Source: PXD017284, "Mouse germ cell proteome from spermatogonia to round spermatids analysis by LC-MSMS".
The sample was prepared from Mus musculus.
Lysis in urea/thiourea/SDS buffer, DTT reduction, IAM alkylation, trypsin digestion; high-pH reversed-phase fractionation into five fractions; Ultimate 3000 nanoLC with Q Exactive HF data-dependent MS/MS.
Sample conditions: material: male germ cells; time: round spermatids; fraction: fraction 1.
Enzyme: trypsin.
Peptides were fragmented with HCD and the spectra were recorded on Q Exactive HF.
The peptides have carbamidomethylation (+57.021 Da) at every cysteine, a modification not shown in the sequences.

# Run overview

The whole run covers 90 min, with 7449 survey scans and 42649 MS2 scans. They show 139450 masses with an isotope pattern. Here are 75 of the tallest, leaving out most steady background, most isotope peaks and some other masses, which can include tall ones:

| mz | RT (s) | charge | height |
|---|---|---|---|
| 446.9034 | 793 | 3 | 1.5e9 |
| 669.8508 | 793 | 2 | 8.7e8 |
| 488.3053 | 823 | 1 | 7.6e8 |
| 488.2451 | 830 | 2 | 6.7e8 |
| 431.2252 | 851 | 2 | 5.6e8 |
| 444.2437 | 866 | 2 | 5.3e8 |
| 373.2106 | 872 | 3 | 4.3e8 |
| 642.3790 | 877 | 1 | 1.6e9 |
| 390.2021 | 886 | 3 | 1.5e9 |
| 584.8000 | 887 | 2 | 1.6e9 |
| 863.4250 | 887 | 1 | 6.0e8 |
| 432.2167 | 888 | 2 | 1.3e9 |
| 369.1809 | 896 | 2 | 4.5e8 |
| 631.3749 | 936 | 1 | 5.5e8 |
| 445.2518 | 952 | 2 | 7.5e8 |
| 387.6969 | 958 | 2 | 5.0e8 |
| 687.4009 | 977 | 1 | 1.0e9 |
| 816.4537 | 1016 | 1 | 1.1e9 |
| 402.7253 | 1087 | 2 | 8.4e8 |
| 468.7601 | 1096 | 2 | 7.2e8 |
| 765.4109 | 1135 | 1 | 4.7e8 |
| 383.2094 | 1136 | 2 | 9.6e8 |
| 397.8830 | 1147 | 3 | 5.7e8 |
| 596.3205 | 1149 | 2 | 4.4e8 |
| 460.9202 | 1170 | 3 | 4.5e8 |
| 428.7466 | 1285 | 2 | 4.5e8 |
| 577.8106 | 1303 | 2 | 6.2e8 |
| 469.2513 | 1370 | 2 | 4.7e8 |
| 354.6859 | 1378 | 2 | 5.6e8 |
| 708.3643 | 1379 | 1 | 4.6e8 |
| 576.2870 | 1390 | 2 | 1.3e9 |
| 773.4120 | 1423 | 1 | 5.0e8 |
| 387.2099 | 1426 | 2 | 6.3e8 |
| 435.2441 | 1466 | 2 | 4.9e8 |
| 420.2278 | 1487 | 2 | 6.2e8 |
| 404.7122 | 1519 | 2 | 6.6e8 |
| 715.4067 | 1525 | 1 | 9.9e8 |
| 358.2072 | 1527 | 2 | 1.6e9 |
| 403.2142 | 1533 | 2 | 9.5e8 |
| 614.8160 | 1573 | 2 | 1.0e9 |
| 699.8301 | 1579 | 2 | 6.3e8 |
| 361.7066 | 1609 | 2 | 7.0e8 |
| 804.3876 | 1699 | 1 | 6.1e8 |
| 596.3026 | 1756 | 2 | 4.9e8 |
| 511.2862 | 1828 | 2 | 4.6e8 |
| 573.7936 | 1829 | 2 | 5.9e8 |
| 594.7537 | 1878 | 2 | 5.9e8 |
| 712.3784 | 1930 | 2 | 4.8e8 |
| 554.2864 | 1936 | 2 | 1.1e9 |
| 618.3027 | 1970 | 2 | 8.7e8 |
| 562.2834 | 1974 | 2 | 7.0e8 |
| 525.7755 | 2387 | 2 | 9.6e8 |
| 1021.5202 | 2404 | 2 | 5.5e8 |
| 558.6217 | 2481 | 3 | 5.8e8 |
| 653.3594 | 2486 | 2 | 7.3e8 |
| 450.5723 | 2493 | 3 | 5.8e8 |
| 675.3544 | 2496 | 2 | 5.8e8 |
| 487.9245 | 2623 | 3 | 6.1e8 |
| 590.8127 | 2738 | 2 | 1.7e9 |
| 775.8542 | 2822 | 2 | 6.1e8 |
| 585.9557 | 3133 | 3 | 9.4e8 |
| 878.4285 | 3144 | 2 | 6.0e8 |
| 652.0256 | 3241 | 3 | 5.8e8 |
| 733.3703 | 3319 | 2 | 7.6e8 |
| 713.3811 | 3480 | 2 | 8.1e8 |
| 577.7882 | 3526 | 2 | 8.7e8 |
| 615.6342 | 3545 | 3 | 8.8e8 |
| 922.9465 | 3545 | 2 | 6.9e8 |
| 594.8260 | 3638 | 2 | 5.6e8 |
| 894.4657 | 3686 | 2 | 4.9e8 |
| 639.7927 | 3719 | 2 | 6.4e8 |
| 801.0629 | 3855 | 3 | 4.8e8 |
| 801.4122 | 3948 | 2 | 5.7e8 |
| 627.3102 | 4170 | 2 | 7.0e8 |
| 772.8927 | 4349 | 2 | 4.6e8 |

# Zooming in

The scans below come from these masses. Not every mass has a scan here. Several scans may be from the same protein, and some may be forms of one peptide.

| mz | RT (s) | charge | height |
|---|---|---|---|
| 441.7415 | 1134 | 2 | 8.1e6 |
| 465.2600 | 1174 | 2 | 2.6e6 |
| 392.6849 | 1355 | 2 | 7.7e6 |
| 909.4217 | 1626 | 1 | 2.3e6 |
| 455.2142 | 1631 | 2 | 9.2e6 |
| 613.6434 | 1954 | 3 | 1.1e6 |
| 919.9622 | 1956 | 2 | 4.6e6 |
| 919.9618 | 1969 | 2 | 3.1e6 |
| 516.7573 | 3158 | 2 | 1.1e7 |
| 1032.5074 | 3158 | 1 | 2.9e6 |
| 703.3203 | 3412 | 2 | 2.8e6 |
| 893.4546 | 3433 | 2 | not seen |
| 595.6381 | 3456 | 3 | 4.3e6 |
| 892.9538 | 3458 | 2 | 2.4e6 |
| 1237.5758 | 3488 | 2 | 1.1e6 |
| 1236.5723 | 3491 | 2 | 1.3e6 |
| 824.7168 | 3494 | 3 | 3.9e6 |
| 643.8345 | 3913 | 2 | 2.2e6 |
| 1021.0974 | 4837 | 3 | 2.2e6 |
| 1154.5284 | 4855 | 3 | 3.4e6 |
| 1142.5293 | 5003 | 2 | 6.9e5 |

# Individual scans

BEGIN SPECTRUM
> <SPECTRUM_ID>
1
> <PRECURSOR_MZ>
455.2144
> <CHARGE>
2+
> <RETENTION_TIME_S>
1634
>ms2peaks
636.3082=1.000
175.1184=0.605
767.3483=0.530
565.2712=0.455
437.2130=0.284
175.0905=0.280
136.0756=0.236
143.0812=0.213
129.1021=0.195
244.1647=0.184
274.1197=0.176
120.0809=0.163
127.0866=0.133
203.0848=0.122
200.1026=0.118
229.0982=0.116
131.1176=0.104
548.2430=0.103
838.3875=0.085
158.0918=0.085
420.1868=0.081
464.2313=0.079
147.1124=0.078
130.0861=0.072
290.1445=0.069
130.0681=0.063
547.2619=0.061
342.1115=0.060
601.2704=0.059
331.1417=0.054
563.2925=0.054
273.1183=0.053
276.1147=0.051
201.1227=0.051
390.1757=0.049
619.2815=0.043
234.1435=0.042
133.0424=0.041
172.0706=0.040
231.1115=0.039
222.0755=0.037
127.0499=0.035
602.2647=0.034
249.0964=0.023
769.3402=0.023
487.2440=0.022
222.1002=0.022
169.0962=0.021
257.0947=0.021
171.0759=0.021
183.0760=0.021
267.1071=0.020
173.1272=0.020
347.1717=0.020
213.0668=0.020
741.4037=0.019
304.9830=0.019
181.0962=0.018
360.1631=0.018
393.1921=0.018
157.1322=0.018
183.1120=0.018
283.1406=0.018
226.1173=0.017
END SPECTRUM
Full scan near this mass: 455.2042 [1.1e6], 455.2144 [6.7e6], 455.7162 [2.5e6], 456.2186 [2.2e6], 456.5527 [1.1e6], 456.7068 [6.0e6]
Peptide: AAMAQFDR
Estimated probability: 99%
Close rivals: n/a
Fragment annotation:
120.08: immonium F
143.08: b(2)
158.09: y(1)-NH3
175.09: internal-AM-CO
175.12: y(1)
200.10: internal-AQ
203.08: internal-AM
273.12: y(2)-NH3
274.12: b(3)
283.14: y(4)^2+
290.14: y(2)
331.14: internal-MAQ
347.17: internal-AQF
420.19: y(3)-NH3
437.21: y(3)
547.26: y(4)-H2O
548.24: y(4)-NH3
565.27: y(4)
619.28: y(5)-NH3
636.31: y(5)
767.35: y(6)
838.39: y(7)

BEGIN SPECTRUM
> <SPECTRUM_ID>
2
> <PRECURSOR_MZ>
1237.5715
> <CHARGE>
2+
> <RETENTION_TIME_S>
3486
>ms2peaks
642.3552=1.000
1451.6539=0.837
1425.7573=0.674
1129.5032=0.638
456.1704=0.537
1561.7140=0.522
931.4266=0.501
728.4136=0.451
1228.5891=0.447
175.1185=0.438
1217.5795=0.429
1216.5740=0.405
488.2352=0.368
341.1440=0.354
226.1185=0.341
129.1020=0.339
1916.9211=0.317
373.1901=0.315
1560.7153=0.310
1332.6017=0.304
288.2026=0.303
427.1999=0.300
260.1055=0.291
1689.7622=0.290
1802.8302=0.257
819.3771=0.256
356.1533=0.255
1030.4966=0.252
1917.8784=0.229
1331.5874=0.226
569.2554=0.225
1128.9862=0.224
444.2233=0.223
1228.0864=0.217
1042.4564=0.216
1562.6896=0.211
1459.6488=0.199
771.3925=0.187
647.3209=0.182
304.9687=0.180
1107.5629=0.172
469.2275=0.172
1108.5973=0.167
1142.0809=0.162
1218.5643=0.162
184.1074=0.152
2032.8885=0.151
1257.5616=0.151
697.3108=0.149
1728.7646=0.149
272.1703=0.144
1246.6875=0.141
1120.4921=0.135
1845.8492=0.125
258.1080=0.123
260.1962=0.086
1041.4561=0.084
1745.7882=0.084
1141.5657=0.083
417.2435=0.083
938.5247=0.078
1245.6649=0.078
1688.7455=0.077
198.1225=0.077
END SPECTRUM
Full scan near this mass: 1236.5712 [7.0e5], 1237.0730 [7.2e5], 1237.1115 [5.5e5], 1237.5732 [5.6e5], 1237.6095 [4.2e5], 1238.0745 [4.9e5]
Peptide: SKPQDDLQ[Deamidated]TQDWVCEPQELR as its M+1 isotope
Estimated probability: 80%
Close rivals: SKPQDDLQTQ[Deamidated]DWVCEPQELR as its M+1 isotope 10%
Fragment annotation (best match):
175.12: y(1)
198.12: b(2)-H2O
288.20: y(2)
341.14: internal-PQD
417.24: y(3)
456.17: internal-PQDD
569.26: internal-PQDDL
642.36: y(5)
771.39: y(6)
931.43: y(7)
1030.50: y(8)
1120.49: y(18)-H2O^2+
1129.50: y(18)^2+
1216.57: y(9)
1217.58: y(9) isotope
1257.56: b(11)
1331.59: y(10)
1332.60: y(10) isotope
1459.65: y(11)
1560.72: y(12)
1561.71: y(12) isotope
1689.76: y(13)
1802.83: y(14)
1917.88: y(15)
2032.89: y(16)

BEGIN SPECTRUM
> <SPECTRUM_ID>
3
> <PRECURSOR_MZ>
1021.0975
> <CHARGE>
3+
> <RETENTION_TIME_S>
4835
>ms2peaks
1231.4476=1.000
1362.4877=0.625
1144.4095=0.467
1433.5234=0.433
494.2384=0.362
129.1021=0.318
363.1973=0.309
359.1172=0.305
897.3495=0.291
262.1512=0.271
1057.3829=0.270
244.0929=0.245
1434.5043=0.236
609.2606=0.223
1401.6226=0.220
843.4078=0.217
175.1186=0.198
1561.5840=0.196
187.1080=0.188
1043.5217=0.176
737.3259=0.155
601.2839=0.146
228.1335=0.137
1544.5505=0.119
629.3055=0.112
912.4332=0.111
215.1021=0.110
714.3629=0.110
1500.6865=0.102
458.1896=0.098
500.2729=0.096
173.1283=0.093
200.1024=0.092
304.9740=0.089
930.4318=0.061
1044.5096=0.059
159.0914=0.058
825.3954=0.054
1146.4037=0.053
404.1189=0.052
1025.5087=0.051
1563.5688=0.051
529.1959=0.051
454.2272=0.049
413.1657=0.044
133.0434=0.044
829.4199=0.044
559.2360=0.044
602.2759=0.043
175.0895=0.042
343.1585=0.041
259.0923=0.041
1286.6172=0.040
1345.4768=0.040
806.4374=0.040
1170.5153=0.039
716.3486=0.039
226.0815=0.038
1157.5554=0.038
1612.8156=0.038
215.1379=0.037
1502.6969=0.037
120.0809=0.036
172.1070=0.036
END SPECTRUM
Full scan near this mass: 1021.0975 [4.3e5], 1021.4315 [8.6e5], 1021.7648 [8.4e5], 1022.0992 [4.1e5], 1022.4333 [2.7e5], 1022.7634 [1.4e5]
Peptide: DVKEELESINEDVQAMSSCCQDMTSR
Estimated probability: 99%
Close rivals: n/a
Fragment annotation:
133.04: immonium C(cam)
172.11: internal-QA-CO
175.12: y(1)
187.11: a(2)
200.10: internal-QA
215.10: b(2)
226.08: internal-NE-H2O
228.13: internal-IN
244.09: internal-NE
259.09: internal-EE
262.15: y(2)
343.16: internal-DVQ
359.12: internal-NED
363.20: y(3)
454.23: b(4)-H2O
458.19: internal-NEDV
494.24: y(4)
500.27: internal-KEEL
529.20: y(8)^2+
601.28: b(5)
609.26: y(5)
714.36: b(6)
737.33: y(6)
825.40: b(7)-H2O
843.41: b(7)
897.35: y(7)
912.43: b(8)-H2O
930.43: b(8)
1025.51: b(9)-H2O
1043.52: b(9)
1057.38: y(8)
1144.41: y(9)
1157.56: b(10)
1231.45: y(10)
1286.62: b(11)
1345.48: y(11)-NH3
1362.49: y(11)
1401.62: b(12)
1433.52: y(12)
1500.69: b(13)
1544.55: y(13)-NH3
1561.58: y(13)

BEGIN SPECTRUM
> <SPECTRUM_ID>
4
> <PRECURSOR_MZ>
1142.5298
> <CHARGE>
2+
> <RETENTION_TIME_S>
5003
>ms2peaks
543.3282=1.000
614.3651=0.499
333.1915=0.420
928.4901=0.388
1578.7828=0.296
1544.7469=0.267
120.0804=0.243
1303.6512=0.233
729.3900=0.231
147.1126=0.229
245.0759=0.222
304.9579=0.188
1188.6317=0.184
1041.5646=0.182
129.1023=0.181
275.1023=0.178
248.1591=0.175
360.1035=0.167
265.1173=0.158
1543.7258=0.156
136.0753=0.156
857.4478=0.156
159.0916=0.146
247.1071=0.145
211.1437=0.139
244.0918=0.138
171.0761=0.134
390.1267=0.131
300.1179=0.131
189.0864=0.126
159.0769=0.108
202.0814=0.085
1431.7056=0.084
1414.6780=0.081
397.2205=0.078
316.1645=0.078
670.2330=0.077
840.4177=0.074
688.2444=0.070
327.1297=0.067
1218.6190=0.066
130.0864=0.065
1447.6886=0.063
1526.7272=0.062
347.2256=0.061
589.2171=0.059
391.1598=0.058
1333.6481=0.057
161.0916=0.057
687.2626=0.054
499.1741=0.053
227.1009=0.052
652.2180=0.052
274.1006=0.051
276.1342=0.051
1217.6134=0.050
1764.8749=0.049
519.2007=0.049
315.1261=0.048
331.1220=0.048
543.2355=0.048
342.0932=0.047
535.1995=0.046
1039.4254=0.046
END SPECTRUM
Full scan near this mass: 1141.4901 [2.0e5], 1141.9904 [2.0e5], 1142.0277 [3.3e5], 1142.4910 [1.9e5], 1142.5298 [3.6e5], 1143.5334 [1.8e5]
Peptide: STENSN[Deamidated]AFQDFLAQDAPLWK as its M+1 isotope
Estimated probability: 85%
Close rivals: n/a
Fragment annotation:
120.08: immonium F
129.10: y(1)-H2O
130.09: y(1)-NH3
147.11: y(1)
159.09: immonium W
161.09: a(2)
171.08: b(2)-H2O
189.09: b(2)
202.08: internal-NS
211.14: internal-PL
244.09: internal-EN
274.10: internal-SN[Deamidated]A
276.13: internal-FQ
300.12: b(3)-H2O
315.13: internal-AQD
316.16: y(2)-NH3
331.12: internal-ENS
333.19: y(2)
391.16: internal-FQD
397.22: internal-PLW
519.20: b(5)
543.33: y(4)
614.37: y(5)
687.26: b(7)-H2O
688.24: b(7)-NH3
729.39: y(6)
840.42: y(7)-NH3
857.45: y(7)
928.49: y(8)
1041.56: y(9)
1188.63: y(10)
1303.65: y(11)
1414.68: y(12)-NH3
1431.71: y(12)
1578.78: y(13)
1764.87: y(15)

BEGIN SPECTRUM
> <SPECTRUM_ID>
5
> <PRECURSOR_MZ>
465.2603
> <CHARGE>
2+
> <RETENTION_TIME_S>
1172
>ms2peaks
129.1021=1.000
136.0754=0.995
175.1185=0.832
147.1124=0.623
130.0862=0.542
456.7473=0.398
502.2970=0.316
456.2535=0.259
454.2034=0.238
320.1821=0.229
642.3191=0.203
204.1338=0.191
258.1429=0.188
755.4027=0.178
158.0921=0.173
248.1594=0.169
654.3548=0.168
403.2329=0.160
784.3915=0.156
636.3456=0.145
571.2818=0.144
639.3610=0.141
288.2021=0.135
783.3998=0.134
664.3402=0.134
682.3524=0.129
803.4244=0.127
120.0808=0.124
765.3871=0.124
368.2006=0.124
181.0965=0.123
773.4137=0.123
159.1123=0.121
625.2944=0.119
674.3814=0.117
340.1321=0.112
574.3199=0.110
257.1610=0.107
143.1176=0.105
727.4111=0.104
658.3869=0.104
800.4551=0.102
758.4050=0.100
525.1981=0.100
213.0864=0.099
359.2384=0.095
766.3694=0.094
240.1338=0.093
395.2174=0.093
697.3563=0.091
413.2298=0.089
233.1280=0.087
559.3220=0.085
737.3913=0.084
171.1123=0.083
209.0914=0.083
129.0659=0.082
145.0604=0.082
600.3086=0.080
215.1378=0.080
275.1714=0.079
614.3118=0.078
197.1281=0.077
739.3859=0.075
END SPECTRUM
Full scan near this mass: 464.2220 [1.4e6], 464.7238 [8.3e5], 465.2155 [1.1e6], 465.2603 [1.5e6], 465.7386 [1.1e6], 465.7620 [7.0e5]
Peptide: RDVAEALR
Estimated probability: 99%
Close rivals: n/a
Fragment annotation:
158.09: y(1)-NH3
175.12: y(1)
288.20: y(2)
359.24: y(3)
456.25: parent-H2O^2+
456.75: parent-NH3^2+
559.32: y(5)
571.28: b(5)
625.29: b(6)-NH3
642.32: b(6)
658.39: y(6)
727.41: a(7)
737.39: b(7)-H2O
755.40: b(7)
773.41: y(7)

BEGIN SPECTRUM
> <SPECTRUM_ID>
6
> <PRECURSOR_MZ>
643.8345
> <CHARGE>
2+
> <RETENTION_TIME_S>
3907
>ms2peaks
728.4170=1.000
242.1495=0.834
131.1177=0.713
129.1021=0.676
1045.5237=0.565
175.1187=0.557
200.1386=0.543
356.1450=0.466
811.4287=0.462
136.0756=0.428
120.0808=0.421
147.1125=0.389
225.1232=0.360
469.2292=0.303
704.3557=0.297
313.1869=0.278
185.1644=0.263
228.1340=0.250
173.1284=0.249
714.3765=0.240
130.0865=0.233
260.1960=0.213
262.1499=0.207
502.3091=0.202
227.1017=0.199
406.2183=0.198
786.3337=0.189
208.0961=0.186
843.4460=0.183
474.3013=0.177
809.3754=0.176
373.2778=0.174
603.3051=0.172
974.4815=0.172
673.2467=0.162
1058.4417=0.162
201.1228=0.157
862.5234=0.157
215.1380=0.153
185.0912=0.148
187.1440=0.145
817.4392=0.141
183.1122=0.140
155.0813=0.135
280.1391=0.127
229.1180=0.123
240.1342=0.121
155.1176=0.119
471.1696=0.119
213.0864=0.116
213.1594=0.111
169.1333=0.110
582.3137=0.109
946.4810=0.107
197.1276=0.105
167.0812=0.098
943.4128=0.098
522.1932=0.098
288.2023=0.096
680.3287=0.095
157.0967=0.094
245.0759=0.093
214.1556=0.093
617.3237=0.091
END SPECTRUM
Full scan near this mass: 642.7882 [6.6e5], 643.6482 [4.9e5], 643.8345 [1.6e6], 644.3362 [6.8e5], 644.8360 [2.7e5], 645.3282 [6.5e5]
Peptide: LQAMDPEEILK
Estimated probability: 99%
Close rivals: n/a
Fragment annotation:
129.10: y(1)-H2O
130.09: y(1)-NH3
147.11: y(1)
214.16: a(2)
225.12: b(2)-NH3
242.15: b(2)
260.20: y(2)
313.19: b(3)
356.15: internal-PEE
373.28: y(3)
469.23: internal-PEEI
471.17: internal-DPEE
582.31: internal-PEEIL
728.42: y(6)
843.45: y(7)
974.48: y(8)
1045.52: y(9)
Probably mixed in: AHAVTAEEMATLTGELER (3+), giving y(1) 175.12, b(3) 280.14, y(5) 603.31, y(6) 704.36, b(8) 809.38, y(7) 817.44

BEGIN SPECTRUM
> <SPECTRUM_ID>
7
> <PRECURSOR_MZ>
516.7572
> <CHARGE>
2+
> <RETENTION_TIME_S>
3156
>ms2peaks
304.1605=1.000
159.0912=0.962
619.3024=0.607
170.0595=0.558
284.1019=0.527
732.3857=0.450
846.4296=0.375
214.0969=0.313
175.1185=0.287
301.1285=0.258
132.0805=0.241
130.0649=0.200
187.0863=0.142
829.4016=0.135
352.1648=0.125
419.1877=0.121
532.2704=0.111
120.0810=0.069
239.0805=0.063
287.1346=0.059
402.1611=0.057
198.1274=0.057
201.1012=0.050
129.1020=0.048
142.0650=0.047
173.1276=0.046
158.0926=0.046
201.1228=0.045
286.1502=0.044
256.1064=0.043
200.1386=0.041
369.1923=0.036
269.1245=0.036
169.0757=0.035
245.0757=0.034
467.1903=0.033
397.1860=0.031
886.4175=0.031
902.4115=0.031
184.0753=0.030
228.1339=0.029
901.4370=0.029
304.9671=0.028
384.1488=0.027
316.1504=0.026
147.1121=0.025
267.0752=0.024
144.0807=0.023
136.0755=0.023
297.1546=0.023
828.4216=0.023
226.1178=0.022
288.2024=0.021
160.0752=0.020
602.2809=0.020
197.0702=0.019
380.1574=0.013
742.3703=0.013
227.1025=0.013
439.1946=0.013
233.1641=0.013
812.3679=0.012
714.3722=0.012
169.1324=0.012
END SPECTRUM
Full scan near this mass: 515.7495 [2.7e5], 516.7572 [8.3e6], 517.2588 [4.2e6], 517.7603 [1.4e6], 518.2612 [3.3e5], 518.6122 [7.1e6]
Peptide: WNISIDER
Estimated probability: 99%
Close rivals: n/a
Fragment annotation:
158.09: y(1)-NH3
159.09: immonium W
173.13: internal-IS-CO
175.12: y(1)
200.14: internal-NI-CO
201.12: internal-IS
228.13: internal-NI
245.08: internal-DE
284.10: b(2)-NH3
286.15: y(2)-H2O
287.13: y(2)-NH3
301.13: b(2)
304.16: y(2)
316.15: internal-SID
397.19: b(3)-NH3
402.16: y(3)-NH3
419.19: y(3)
532.27: y(4)
602.28: y(5)-NH3
619.30: y(5)
714.37: y(6)-H2O
732.39: y(6)
828.42: y(7)-H2O
829.40: y(7)-NH3
846.43: y(7)

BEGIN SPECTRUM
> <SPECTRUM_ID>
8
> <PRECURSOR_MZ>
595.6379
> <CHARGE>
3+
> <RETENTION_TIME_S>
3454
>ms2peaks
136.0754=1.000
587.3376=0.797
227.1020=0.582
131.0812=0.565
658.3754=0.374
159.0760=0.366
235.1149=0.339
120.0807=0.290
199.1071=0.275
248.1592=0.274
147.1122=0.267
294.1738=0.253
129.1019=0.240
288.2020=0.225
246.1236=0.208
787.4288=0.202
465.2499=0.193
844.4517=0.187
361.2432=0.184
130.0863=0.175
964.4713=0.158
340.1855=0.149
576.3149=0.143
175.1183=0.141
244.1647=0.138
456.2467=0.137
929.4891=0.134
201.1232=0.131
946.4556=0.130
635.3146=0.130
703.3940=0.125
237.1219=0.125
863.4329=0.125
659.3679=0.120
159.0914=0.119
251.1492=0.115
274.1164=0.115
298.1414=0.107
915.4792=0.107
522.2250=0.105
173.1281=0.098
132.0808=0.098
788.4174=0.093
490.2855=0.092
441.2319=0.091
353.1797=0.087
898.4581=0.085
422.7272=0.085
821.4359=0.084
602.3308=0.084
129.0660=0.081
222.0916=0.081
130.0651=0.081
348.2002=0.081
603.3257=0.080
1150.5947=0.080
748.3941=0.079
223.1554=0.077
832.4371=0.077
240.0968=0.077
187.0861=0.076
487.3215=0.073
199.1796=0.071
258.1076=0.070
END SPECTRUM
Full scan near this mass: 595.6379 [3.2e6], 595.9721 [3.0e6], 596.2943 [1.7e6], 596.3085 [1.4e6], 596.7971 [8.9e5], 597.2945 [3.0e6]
Peptide: SAEPHLLDTYAPEITK
Estimated probability: 99%
Close rivals: n/a
Fragment annotation:
129.10: y(1)-H2O
130.09: y(1)-NH3
131.08: a(2)
136.08: immonium Y
147.11: y(1)
159.08: b(2)
199.11: internal-EP-CO
223.16: internal-HL-CO
227.10: internal-EP
248.16: y(2)
251.15: internal-HL
294.17: y(5)^2+
298.14: internal-AEP
340.19: internal-PEI
348.20: internal-PHL
361.24: y(3)
441.23: internal-PEIT
490.29: y(4)
522.23: b(5)
576.31: internal-PHLLD
587.34: y(5)
635.31: b(6)
658.38: y(6)
748.39: b(7)
821.44: y(7)
946.46: b(9)-H2O
964.47: b(9)
1150.59: y(10)

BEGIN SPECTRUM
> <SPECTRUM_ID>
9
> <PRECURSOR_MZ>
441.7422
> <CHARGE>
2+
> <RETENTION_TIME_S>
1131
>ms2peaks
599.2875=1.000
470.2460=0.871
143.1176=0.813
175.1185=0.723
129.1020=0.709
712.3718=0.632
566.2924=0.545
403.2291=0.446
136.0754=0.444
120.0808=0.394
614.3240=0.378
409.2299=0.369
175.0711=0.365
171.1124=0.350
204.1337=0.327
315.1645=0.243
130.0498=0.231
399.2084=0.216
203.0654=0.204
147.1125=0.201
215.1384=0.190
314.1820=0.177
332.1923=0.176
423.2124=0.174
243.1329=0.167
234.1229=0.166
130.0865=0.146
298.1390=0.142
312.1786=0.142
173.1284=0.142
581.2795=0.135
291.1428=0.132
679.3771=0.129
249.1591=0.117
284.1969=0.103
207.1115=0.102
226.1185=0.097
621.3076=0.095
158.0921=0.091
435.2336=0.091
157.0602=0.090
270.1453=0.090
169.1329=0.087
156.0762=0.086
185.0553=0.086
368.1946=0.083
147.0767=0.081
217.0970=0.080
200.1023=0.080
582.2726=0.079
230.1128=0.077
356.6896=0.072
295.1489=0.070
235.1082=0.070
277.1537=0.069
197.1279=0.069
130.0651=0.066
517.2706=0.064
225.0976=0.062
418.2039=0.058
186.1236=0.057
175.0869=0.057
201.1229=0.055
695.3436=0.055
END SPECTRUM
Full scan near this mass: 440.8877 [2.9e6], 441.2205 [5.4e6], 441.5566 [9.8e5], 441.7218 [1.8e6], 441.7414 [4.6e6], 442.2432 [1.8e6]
Peptide: GLLEASHR
Estimated probability: 99%
Close rivals: n/a
Fragment annotation:
143.12: a(2)
158.09: y(1)-NH3
171.11: b(2)
175.12: y(1)
284.20: b(3)
291.14: y(5)-H2O^2+
295.15: y(2)-NH3
312.18: y(2)
356.69: y(6)^2+
399.21: y(3)
470.25: y(4)
581.28: y(5)-H2O
599.29: y(5)
695.34: y(6)-NH3
712.37: y(6)
Probably mixed in: DSLYAQGK (2+), giving y(1) 147.11, b(2) 203.07, y(2) 204.13, y(3) 332.19, y(4) 403.23, y(5) 566.29, y(6) 679.38

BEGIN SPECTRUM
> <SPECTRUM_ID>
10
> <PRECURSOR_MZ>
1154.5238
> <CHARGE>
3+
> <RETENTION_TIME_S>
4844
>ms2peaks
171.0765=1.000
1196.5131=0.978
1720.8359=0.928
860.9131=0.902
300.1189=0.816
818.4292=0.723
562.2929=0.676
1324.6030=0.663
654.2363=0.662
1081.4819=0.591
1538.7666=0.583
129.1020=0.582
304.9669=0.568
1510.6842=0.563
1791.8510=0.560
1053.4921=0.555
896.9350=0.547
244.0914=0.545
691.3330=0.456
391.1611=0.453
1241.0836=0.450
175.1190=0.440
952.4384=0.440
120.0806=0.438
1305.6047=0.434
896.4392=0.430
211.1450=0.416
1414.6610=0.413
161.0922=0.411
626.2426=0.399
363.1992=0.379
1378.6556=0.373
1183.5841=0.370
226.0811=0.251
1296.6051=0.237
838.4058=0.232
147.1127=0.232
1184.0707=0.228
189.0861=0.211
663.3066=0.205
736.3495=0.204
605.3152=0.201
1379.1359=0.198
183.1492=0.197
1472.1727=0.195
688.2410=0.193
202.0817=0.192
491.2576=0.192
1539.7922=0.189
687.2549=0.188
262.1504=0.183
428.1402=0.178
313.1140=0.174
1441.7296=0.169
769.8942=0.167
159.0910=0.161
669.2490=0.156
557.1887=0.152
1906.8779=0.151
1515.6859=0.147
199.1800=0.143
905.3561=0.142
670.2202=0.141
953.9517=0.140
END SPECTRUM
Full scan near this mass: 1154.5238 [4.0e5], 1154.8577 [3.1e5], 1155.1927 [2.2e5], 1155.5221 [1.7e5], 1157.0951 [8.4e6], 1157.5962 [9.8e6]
Peptide: STENSNAFQ[Deamidated]DFLAQDAPLWKDENFEAQTSR as its M+1 isotope
Estimated probability: 70%
Close rivals: STEN[Deamidated]SNAFQDFLAQDAPLWKDENFEAQTSR as its M+1 isotope 10%; STENSN[Deamidated]AFQDFLAQDAPLWKDENFEAQTSR as its M+1 isotope 5%
Fragment annotation (best match):
120.08: immonium F
159.09: immonium W
161.09: a(2)
171.08: b(2)-H2O
175.12: y(1)
183.15: internal-PL-CO
189.09: b(2)
202.08: internal-NS
211.15: internal-PL
226.08: internal-EN-H2O
244.09: internal-EN
262.15: y(2)
300.12: b(3)-H2O
363.20: y(3)
391.16: internal-ENF
491.26: y(4)
562.29: y(5)
687.25: b(7)-NH3
691.33: y(6)
838.41: y(7)
860.91: y(14)^2+
896.44: y(15)^2+
896.94: y(15)^2+ isotope
952.44: y(8)
953.95: y(16)^2+
1053.49: y(18)^2+
1081.48: y(9)
1183.58: y(20)^2+
1196.51: y(10)
1241.08: y(21)^2+
1296.61: y(22)-H2O^2+
1305.60: y(22)^2+
1324.60: y(11)
1379.14: y(23)^2+
1414.66: y(24)^2+
1510.68: y(12)
1720.84: y(14)
1791.85: y(15)
1906.88: y(16)

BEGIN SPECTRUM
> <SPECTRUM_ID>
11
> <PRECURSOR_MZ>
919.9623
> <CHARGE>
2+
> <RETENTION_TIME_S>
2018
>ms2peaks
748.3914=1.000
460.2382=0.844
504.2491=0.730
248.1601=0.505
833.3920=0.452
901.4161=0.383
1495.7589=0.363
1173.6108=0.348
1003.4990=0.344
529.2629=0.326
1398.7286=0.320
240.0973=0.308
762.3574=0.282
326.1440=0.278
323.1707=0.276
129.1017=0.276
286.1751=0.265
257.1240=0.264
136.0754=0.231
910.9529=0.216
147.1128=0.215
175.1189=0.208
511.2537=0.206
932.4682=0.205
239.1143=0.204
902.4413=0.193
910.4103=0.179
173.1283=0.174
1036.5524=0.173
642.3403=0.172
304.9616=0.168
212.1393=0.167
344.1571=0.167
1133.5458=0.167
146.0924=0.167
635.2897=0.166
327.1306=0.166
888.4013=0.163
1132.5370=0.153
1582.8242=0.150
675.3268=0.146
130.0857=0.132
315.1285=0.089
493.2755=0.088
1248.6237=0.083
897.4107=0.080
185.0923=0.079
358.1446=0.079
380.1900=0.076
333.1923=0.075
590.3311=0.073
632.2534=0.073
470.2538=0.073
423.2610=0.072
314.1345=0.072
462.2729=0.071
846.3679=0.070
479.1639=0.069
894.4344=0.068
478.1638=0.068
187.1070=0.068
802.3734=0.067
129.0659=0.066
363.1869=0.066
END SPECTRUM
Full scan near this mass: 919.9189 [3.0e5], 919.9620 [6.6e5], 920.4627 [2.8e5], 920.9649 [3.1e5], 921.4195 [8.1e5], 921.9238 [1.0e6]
Peptide: QQSPPQGLAVASSQPDTK
Estimated probability: 99%
Close rivals: n/a
Fragment annotation:
129.10: y(1)-H2O
130.09: y(1)-NH3
147.11: y(1)
185.09: internal-SP
239.11: b(2)-H2O
240.10: b(2)-NH3
248.16: y(2)
257.12: b(2)
314.13: internal-PDT
323.17: internal-PPQ
326.14: b(3)-H2O
327.13: b(3)-NH3
344.16: b(3)
363.19: y(3)
380.19: internal-PPQG
460.24: y(4)
493.28: internal-PPQGL
642.34: y(13)-H2O^2+
675.33: y(6)
748.39: y(15)^2+
762.36: y(7)
833.39: y(8)
910.95: parent-H2O^2+
932.47: y(9)
1003.50: y(10)
1173.61: y(12)
1398.73: y(14)
1495.76: y(15)
1582.82: y(16)

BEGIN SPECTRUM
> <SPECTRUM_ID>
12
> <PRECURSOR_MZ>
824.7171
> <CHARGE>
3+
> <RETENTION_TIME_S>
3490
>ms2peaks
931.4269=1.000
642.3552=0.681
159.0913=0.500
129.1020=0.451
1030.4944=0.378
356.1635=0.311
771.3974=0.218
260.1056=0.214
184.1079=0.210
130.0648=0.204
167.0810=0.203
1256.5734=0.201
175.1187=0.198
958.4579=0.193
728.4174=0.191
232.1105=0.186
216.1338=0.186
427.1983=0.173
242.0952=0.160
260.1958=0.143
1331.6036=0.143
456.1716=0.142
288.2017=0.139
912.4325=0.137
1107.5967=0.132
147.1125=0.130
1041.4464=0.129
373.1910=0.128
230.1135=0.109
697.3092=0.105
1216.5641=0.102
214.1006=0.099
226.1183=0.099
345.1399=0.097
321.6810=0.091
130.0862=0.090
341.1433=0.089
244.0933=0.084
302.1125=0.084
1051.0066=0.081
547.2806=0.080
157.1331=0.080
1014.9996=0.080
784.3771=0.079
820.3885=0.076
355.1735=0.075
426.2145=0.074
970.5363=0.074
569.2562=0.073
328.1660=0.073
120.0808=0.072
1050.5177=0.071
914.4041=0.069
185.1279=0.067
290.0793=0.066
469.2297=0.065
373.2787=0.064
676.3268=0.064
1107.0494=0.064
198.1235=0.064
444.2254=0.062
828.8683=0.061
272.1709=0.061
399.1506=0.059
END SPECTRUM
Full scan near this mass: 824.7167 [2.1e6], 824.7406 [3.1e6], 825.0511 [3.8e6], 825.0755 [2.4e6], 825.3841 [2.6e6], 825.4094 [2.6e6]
Peptide: SKPQDDLQTQDWVCEPQELR
Estimated probability: 99%
Close rivals: n/a
Fragment annotation:
159.09: immonium W
175.12: y(1)
198.12: b(2)-H2O
216.13: b(2)
226.12: internal-PQ
230.11: internal-QT
232.11: internal-VC-CO
244.09: internal-QD
260.11: internal-VC
288.20: y(2)
290.08: internal-CE
302.11: internal-DW
321.68: y(5)^2+
341.14: internal-PQD
345.14: internal-TQD
456.17: internal-PQDD
569.26: internal-PQDDL
642.36: y(5)
697.31: internal-PQDDLQ
771.40: y(6)
784.38: b(7)
912.43: b(8)
914.40: y(7)-NH3
931.43: y(7)
1030.49: y(8)
1216.56: y(9)
1256.57: b(11)
1331.60: y(10)

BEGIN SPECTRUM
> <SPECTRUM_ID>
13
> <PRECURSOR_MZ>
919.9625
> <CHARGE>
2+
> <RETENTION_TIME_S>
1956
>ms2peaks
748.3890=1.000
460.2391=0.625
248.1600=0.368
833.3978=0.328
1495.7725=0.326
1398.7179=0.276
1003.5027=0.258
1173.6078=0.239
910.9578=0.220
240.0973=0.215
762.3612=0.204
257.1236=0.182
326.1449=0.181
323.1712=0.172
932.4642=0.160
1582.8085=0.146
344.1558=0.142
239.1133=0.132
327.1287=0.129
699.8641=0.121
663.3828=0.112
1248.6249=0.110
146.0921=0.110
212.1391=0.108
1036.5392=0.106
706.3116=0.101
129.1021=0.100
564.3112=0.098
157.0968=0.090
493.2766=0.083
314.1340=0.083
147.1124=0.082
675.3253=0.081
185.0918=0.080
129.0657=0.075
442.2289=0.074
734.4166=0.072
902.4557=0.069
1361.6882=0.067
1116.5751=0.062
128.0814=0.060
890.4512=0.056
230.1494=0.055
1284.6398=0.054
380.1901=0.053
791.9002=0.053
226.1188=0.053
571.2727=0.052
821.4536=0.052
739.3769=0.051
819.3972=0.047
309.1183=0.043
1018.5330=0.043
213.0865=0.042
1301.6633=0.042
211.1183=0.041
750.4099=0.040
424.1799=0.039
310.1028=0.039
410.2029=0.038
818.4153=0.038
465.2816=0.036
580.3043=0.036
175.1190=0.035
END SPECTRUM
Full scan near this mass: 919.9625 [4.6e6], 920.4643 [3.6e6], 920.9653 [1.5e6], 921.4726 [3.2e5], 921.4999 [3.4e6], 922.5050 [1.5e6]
The same precursor as scan 11. Recurring here: that scan's y(8), y(9), y(10), y(12), y(14), y(15), y(15)^2+ and y(16).
Peptide: QQSPPQGLAVASSQPDTK
Estimated probability: 99%
Close rivals: n/a
Fragment annotation:
129.10: y(1)-H2O
147.11: y(1)
157.10: internal-SP-CO
185.09: internal-SP
213.09: internal-PD
226.12: internal-PQ
230.15: y(2)-H2O
239.11: b(2)-H2O
240.10: b(2)-NH3
248.16: y(2)
257.12: b(2)
314.13: internal-PDT
323.17: internal-PPQ
326.14: b(3)-H2O
327.13: b(3)-NH3
344.16: b(3)
380.19: internal-PPQG
410.20: internal-QSPP
424.18: b(4)-NH3
442.23: y(4)-H2O
460.24: y(4)
493.28: internal-PPQGL
564.31: internal-PPQGLA
571.27: y(5)-NH3
675.33: y(6)
699.86: y(14)^2+
706.31: b(7)-NH3
739.38: y(15)-H2O^2+
748.39: y(15)^2+
762.36: y(7)
791.90: y(16)^2+
818.42: b(8)-H2O
819.40: b(8)-NH3
833.40: y(8)
910.96: parent-H2O^2+
932.46: y(9)
1003.50: y(10)
1173.61: y(12)
1284.64: y(13)-NH3
1301.66: y(13)
1361.69: b(14)-H2O
1398.72: y(14)
1495.77: y(15)
1582.81: y(16)

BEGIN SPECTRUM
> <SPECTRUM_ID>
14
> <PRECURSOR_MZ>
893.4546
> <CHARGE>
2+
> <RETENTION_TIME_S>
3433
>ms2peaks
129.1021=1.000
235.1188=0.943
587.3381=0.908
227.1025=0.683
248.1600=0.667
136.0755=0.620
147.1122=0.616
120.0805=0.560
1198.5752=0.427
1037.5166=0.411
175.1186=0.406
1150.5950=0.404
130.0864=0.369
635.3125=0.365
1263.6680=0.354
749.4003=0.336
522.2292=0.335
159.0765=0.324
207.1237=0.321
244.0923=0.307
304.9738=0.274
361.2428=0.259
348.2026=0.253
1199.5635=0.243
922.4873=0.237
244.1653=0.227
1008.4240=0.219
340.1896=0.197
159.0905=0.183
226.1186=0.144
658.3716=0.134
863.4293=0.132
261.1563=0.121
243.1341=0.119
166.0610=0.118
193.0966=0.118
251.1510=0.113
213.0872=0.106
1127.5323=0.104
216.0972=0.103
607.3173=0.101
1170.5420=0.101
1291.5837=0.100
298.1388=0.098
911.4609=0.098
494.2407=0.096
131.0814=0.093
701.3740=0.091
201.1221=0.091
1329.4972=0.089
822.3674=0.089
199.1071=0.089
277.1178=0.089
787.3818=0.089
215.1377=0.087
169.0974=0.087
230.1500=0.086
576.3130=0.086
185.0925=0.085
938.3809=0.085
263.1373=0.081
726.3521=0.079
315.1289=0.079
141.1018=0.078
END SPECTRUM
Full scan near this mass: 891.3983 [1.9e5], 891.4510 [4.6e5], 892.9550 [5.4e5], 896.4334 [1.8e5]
Peptide: SAEPHLLDTYAPEITK as its M+1 isotope
Estimated probability: 99%
Close rivals: n/a
Fragment annotation:
129.10: y(1)-H2O
130.09: y(1)-NH3
131.08: a(2)
136.08: immonium Y
141.10: internal-AP-CO
147.11: y(1)
159.08: b(2)
169.10: internal-AP
199.11: internal-EP-CO
207.12: internal-PH-CO
215.14: internal-IT
227.10: internal-EP
230.15: y(2)-H2O
235.12: internal-PH
243.13: internal-EI
248.16: y(2)
251.15: internal-HL
298.14: internal-AEP
348.20: internal-PHL
361.24: y(3)
522.23: b(5)
576.31: internal-PHLLD
587.34: y(5)
607.32: a(6)
635.31: b(6)
658.37: y(6)
749.40: y(13)^2+
863.43: b(8)
922.49: y(8)
1037.52: y(9)
1127.53: b(10)
1150.60: y(10)
1198.58: b(11)
1263.67: y(11)

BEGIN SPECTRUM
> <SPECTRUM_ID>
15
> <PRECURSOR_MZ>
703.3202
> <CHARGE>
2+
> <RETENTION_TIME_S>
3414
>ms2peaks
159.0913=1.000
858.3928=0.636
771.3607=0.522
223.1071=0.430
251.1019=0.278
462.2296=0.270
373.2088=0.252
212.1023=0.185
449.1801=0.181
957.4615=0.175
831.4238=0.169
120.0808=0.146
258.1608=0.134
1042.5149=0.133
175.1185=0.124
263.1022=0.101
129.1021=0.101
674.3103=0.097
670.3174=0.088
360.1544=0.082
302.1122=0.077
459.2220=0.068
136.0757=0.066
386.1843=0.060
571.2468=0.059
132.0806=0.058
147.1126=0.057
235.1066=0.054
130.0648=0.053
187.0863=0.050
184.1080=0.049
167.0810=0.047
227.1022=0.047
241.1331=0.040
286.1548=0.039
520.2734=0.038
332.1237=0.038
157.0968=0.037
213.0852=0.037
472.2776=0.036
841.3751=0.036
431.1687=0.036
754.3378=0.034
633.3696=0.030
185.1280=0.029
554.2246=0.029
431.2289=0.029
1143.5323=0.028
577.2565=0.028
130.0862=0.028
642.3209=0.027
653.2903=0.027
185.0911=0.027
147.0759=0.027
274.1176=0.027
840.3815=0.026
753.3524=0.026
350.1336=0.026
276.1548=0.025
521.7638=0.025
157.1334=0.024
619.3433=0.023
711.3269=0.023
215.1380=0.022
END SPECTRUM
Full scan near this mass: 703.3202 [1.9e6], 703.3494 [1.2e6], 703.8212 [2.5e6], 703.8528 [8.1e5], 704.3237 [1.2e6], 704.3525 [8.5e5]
Peptide: FDWVSPPDGTER
Estimated probability: 99%
Close rivals: n/a
Fragment annotation:
120.08: immonium F
157.10: internal-SP-CO
159.09: immonium W
167.08: internal-SP-H2O
175.12: y(1)
185.09: internal-SP
213.09: internal-PD
235.11: a(2)
258.16: internal-WV-CO
263.10: b(2)
274.12: internal-DW-CO
286.15: internal-WV
302.11: internal-DW
386.18: y(7)^2+
431.17: b(3)-H2O
449.18: b(3)
462.23: y(4)
577.26: y(5)
674.31: y(6)
753.35: y(7)-H2O
754.34: y(7)-NH3
771.36: y(7)
840.38: y(8)-H2O
858.39: y(8)
957.46: y(9)
1143.53: y(10)
Probably mixed in: SYIPNPDFVPEK (2+), giving y(1) 147.11, b(2) 251.10, y(2) 276.15, y(3) 373.21, y(4) 472.28, y(5) 619.34, y(7) 831.42, y(9) 1042.51

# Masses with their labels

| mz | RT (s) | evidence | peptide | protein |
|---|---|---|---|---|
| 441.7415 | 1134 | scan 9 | GLLEASHR | Ggn |
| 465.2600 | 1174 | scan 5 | RDVAEALR | Ranbp17 |
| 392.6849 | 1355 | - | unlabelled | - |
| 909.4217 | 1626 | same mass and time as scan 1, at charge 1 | AAMAQFDR | Cog6 |
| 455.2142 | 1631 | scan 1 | AAMAQFDR | Cog6 |
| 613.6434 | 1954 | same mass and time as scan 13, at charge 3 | QQSPPQGLAVASSQPDTK | Tex22 |
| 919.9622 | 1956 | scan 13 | QQSPPQGLAVASSQPDTK | Tex22 |
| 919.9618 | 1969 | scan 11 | QQSPPQGLAVASSQPDTK | Tex22 |
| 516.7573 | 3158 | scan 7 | WNISIDER | Tex22 |
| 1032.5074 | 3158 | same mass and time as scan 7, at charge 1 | WNISIDER | Tex22 |
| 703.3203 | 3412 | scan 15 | FDWVSPPDGTER | Ggn |
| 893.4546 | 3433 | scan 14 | SAEPHLLDTYAPEITK as its M+1 isotope | Ranbp17 |
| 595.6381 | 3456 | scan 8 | SAEPHLLDTYAPEITK | Ranbp17 |
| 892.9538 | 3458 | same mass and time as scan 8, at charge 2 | SAEPHLLDTYAPEITK | Ranbp17 |
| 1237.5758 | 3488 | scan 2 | SKPQDDLQ[Deamidated]TQDWVCEPQELR as its M+1 isotope (uncertain) | Tex22 |
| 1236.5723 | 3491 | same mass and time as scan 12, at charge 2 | SKPQDDLQTQDWVCEPQELR | Tex22 |
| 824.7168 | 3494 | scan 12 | SKPQDDLQTQDWVCEPQELR | Tex22 |
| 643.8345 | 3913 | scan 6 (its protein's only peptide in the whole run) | LQAMDPEEILK | Rpap1 (rests on one peptide) |
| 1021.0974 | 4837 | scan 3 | DVKEELESINEDVQAMSSCCQDMTSR | Cog6 |
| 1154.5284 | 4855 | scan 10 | STENSNAFQ[Deamidated]DFLAQDAPLWKDENFEAQTSR as its M+1 isotope (uncertain) | Tex22 |
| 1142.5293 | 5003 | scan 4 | STENSN[Deamidated]AFQDFLAQDAPLWK as its M+1 isotope | Tex22 |

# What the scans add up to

- Scans 1 and 3: 2 peptides of Conserved oligomeric Golgi complex subunit 6 (Cog6, Q8R3I3). These scans cover residues 96-121 and 580-587 of its 657 residues.
- Scans 2, 4, 7, 10, 11, 12 and 13: 5 peptides of Testis-expressed protein 22 (Tex22, Q9D9U4). These scans cover residues 23-60, 66-73 and 156-185 of its 189 residues.
- Scans 5, 8 and 14: 2 peptides of Ran-binding protein 17 (Ranbp17, Q99NF8). These scans cover residues 395-410 and 1067-1074 of its 1088 residues.
- Scans 9 and 15: 2 peptides of Gametogenetin (Ggn, Q80WJ1). These scans cover residues 126-133 and 361-372 of its 673 residues.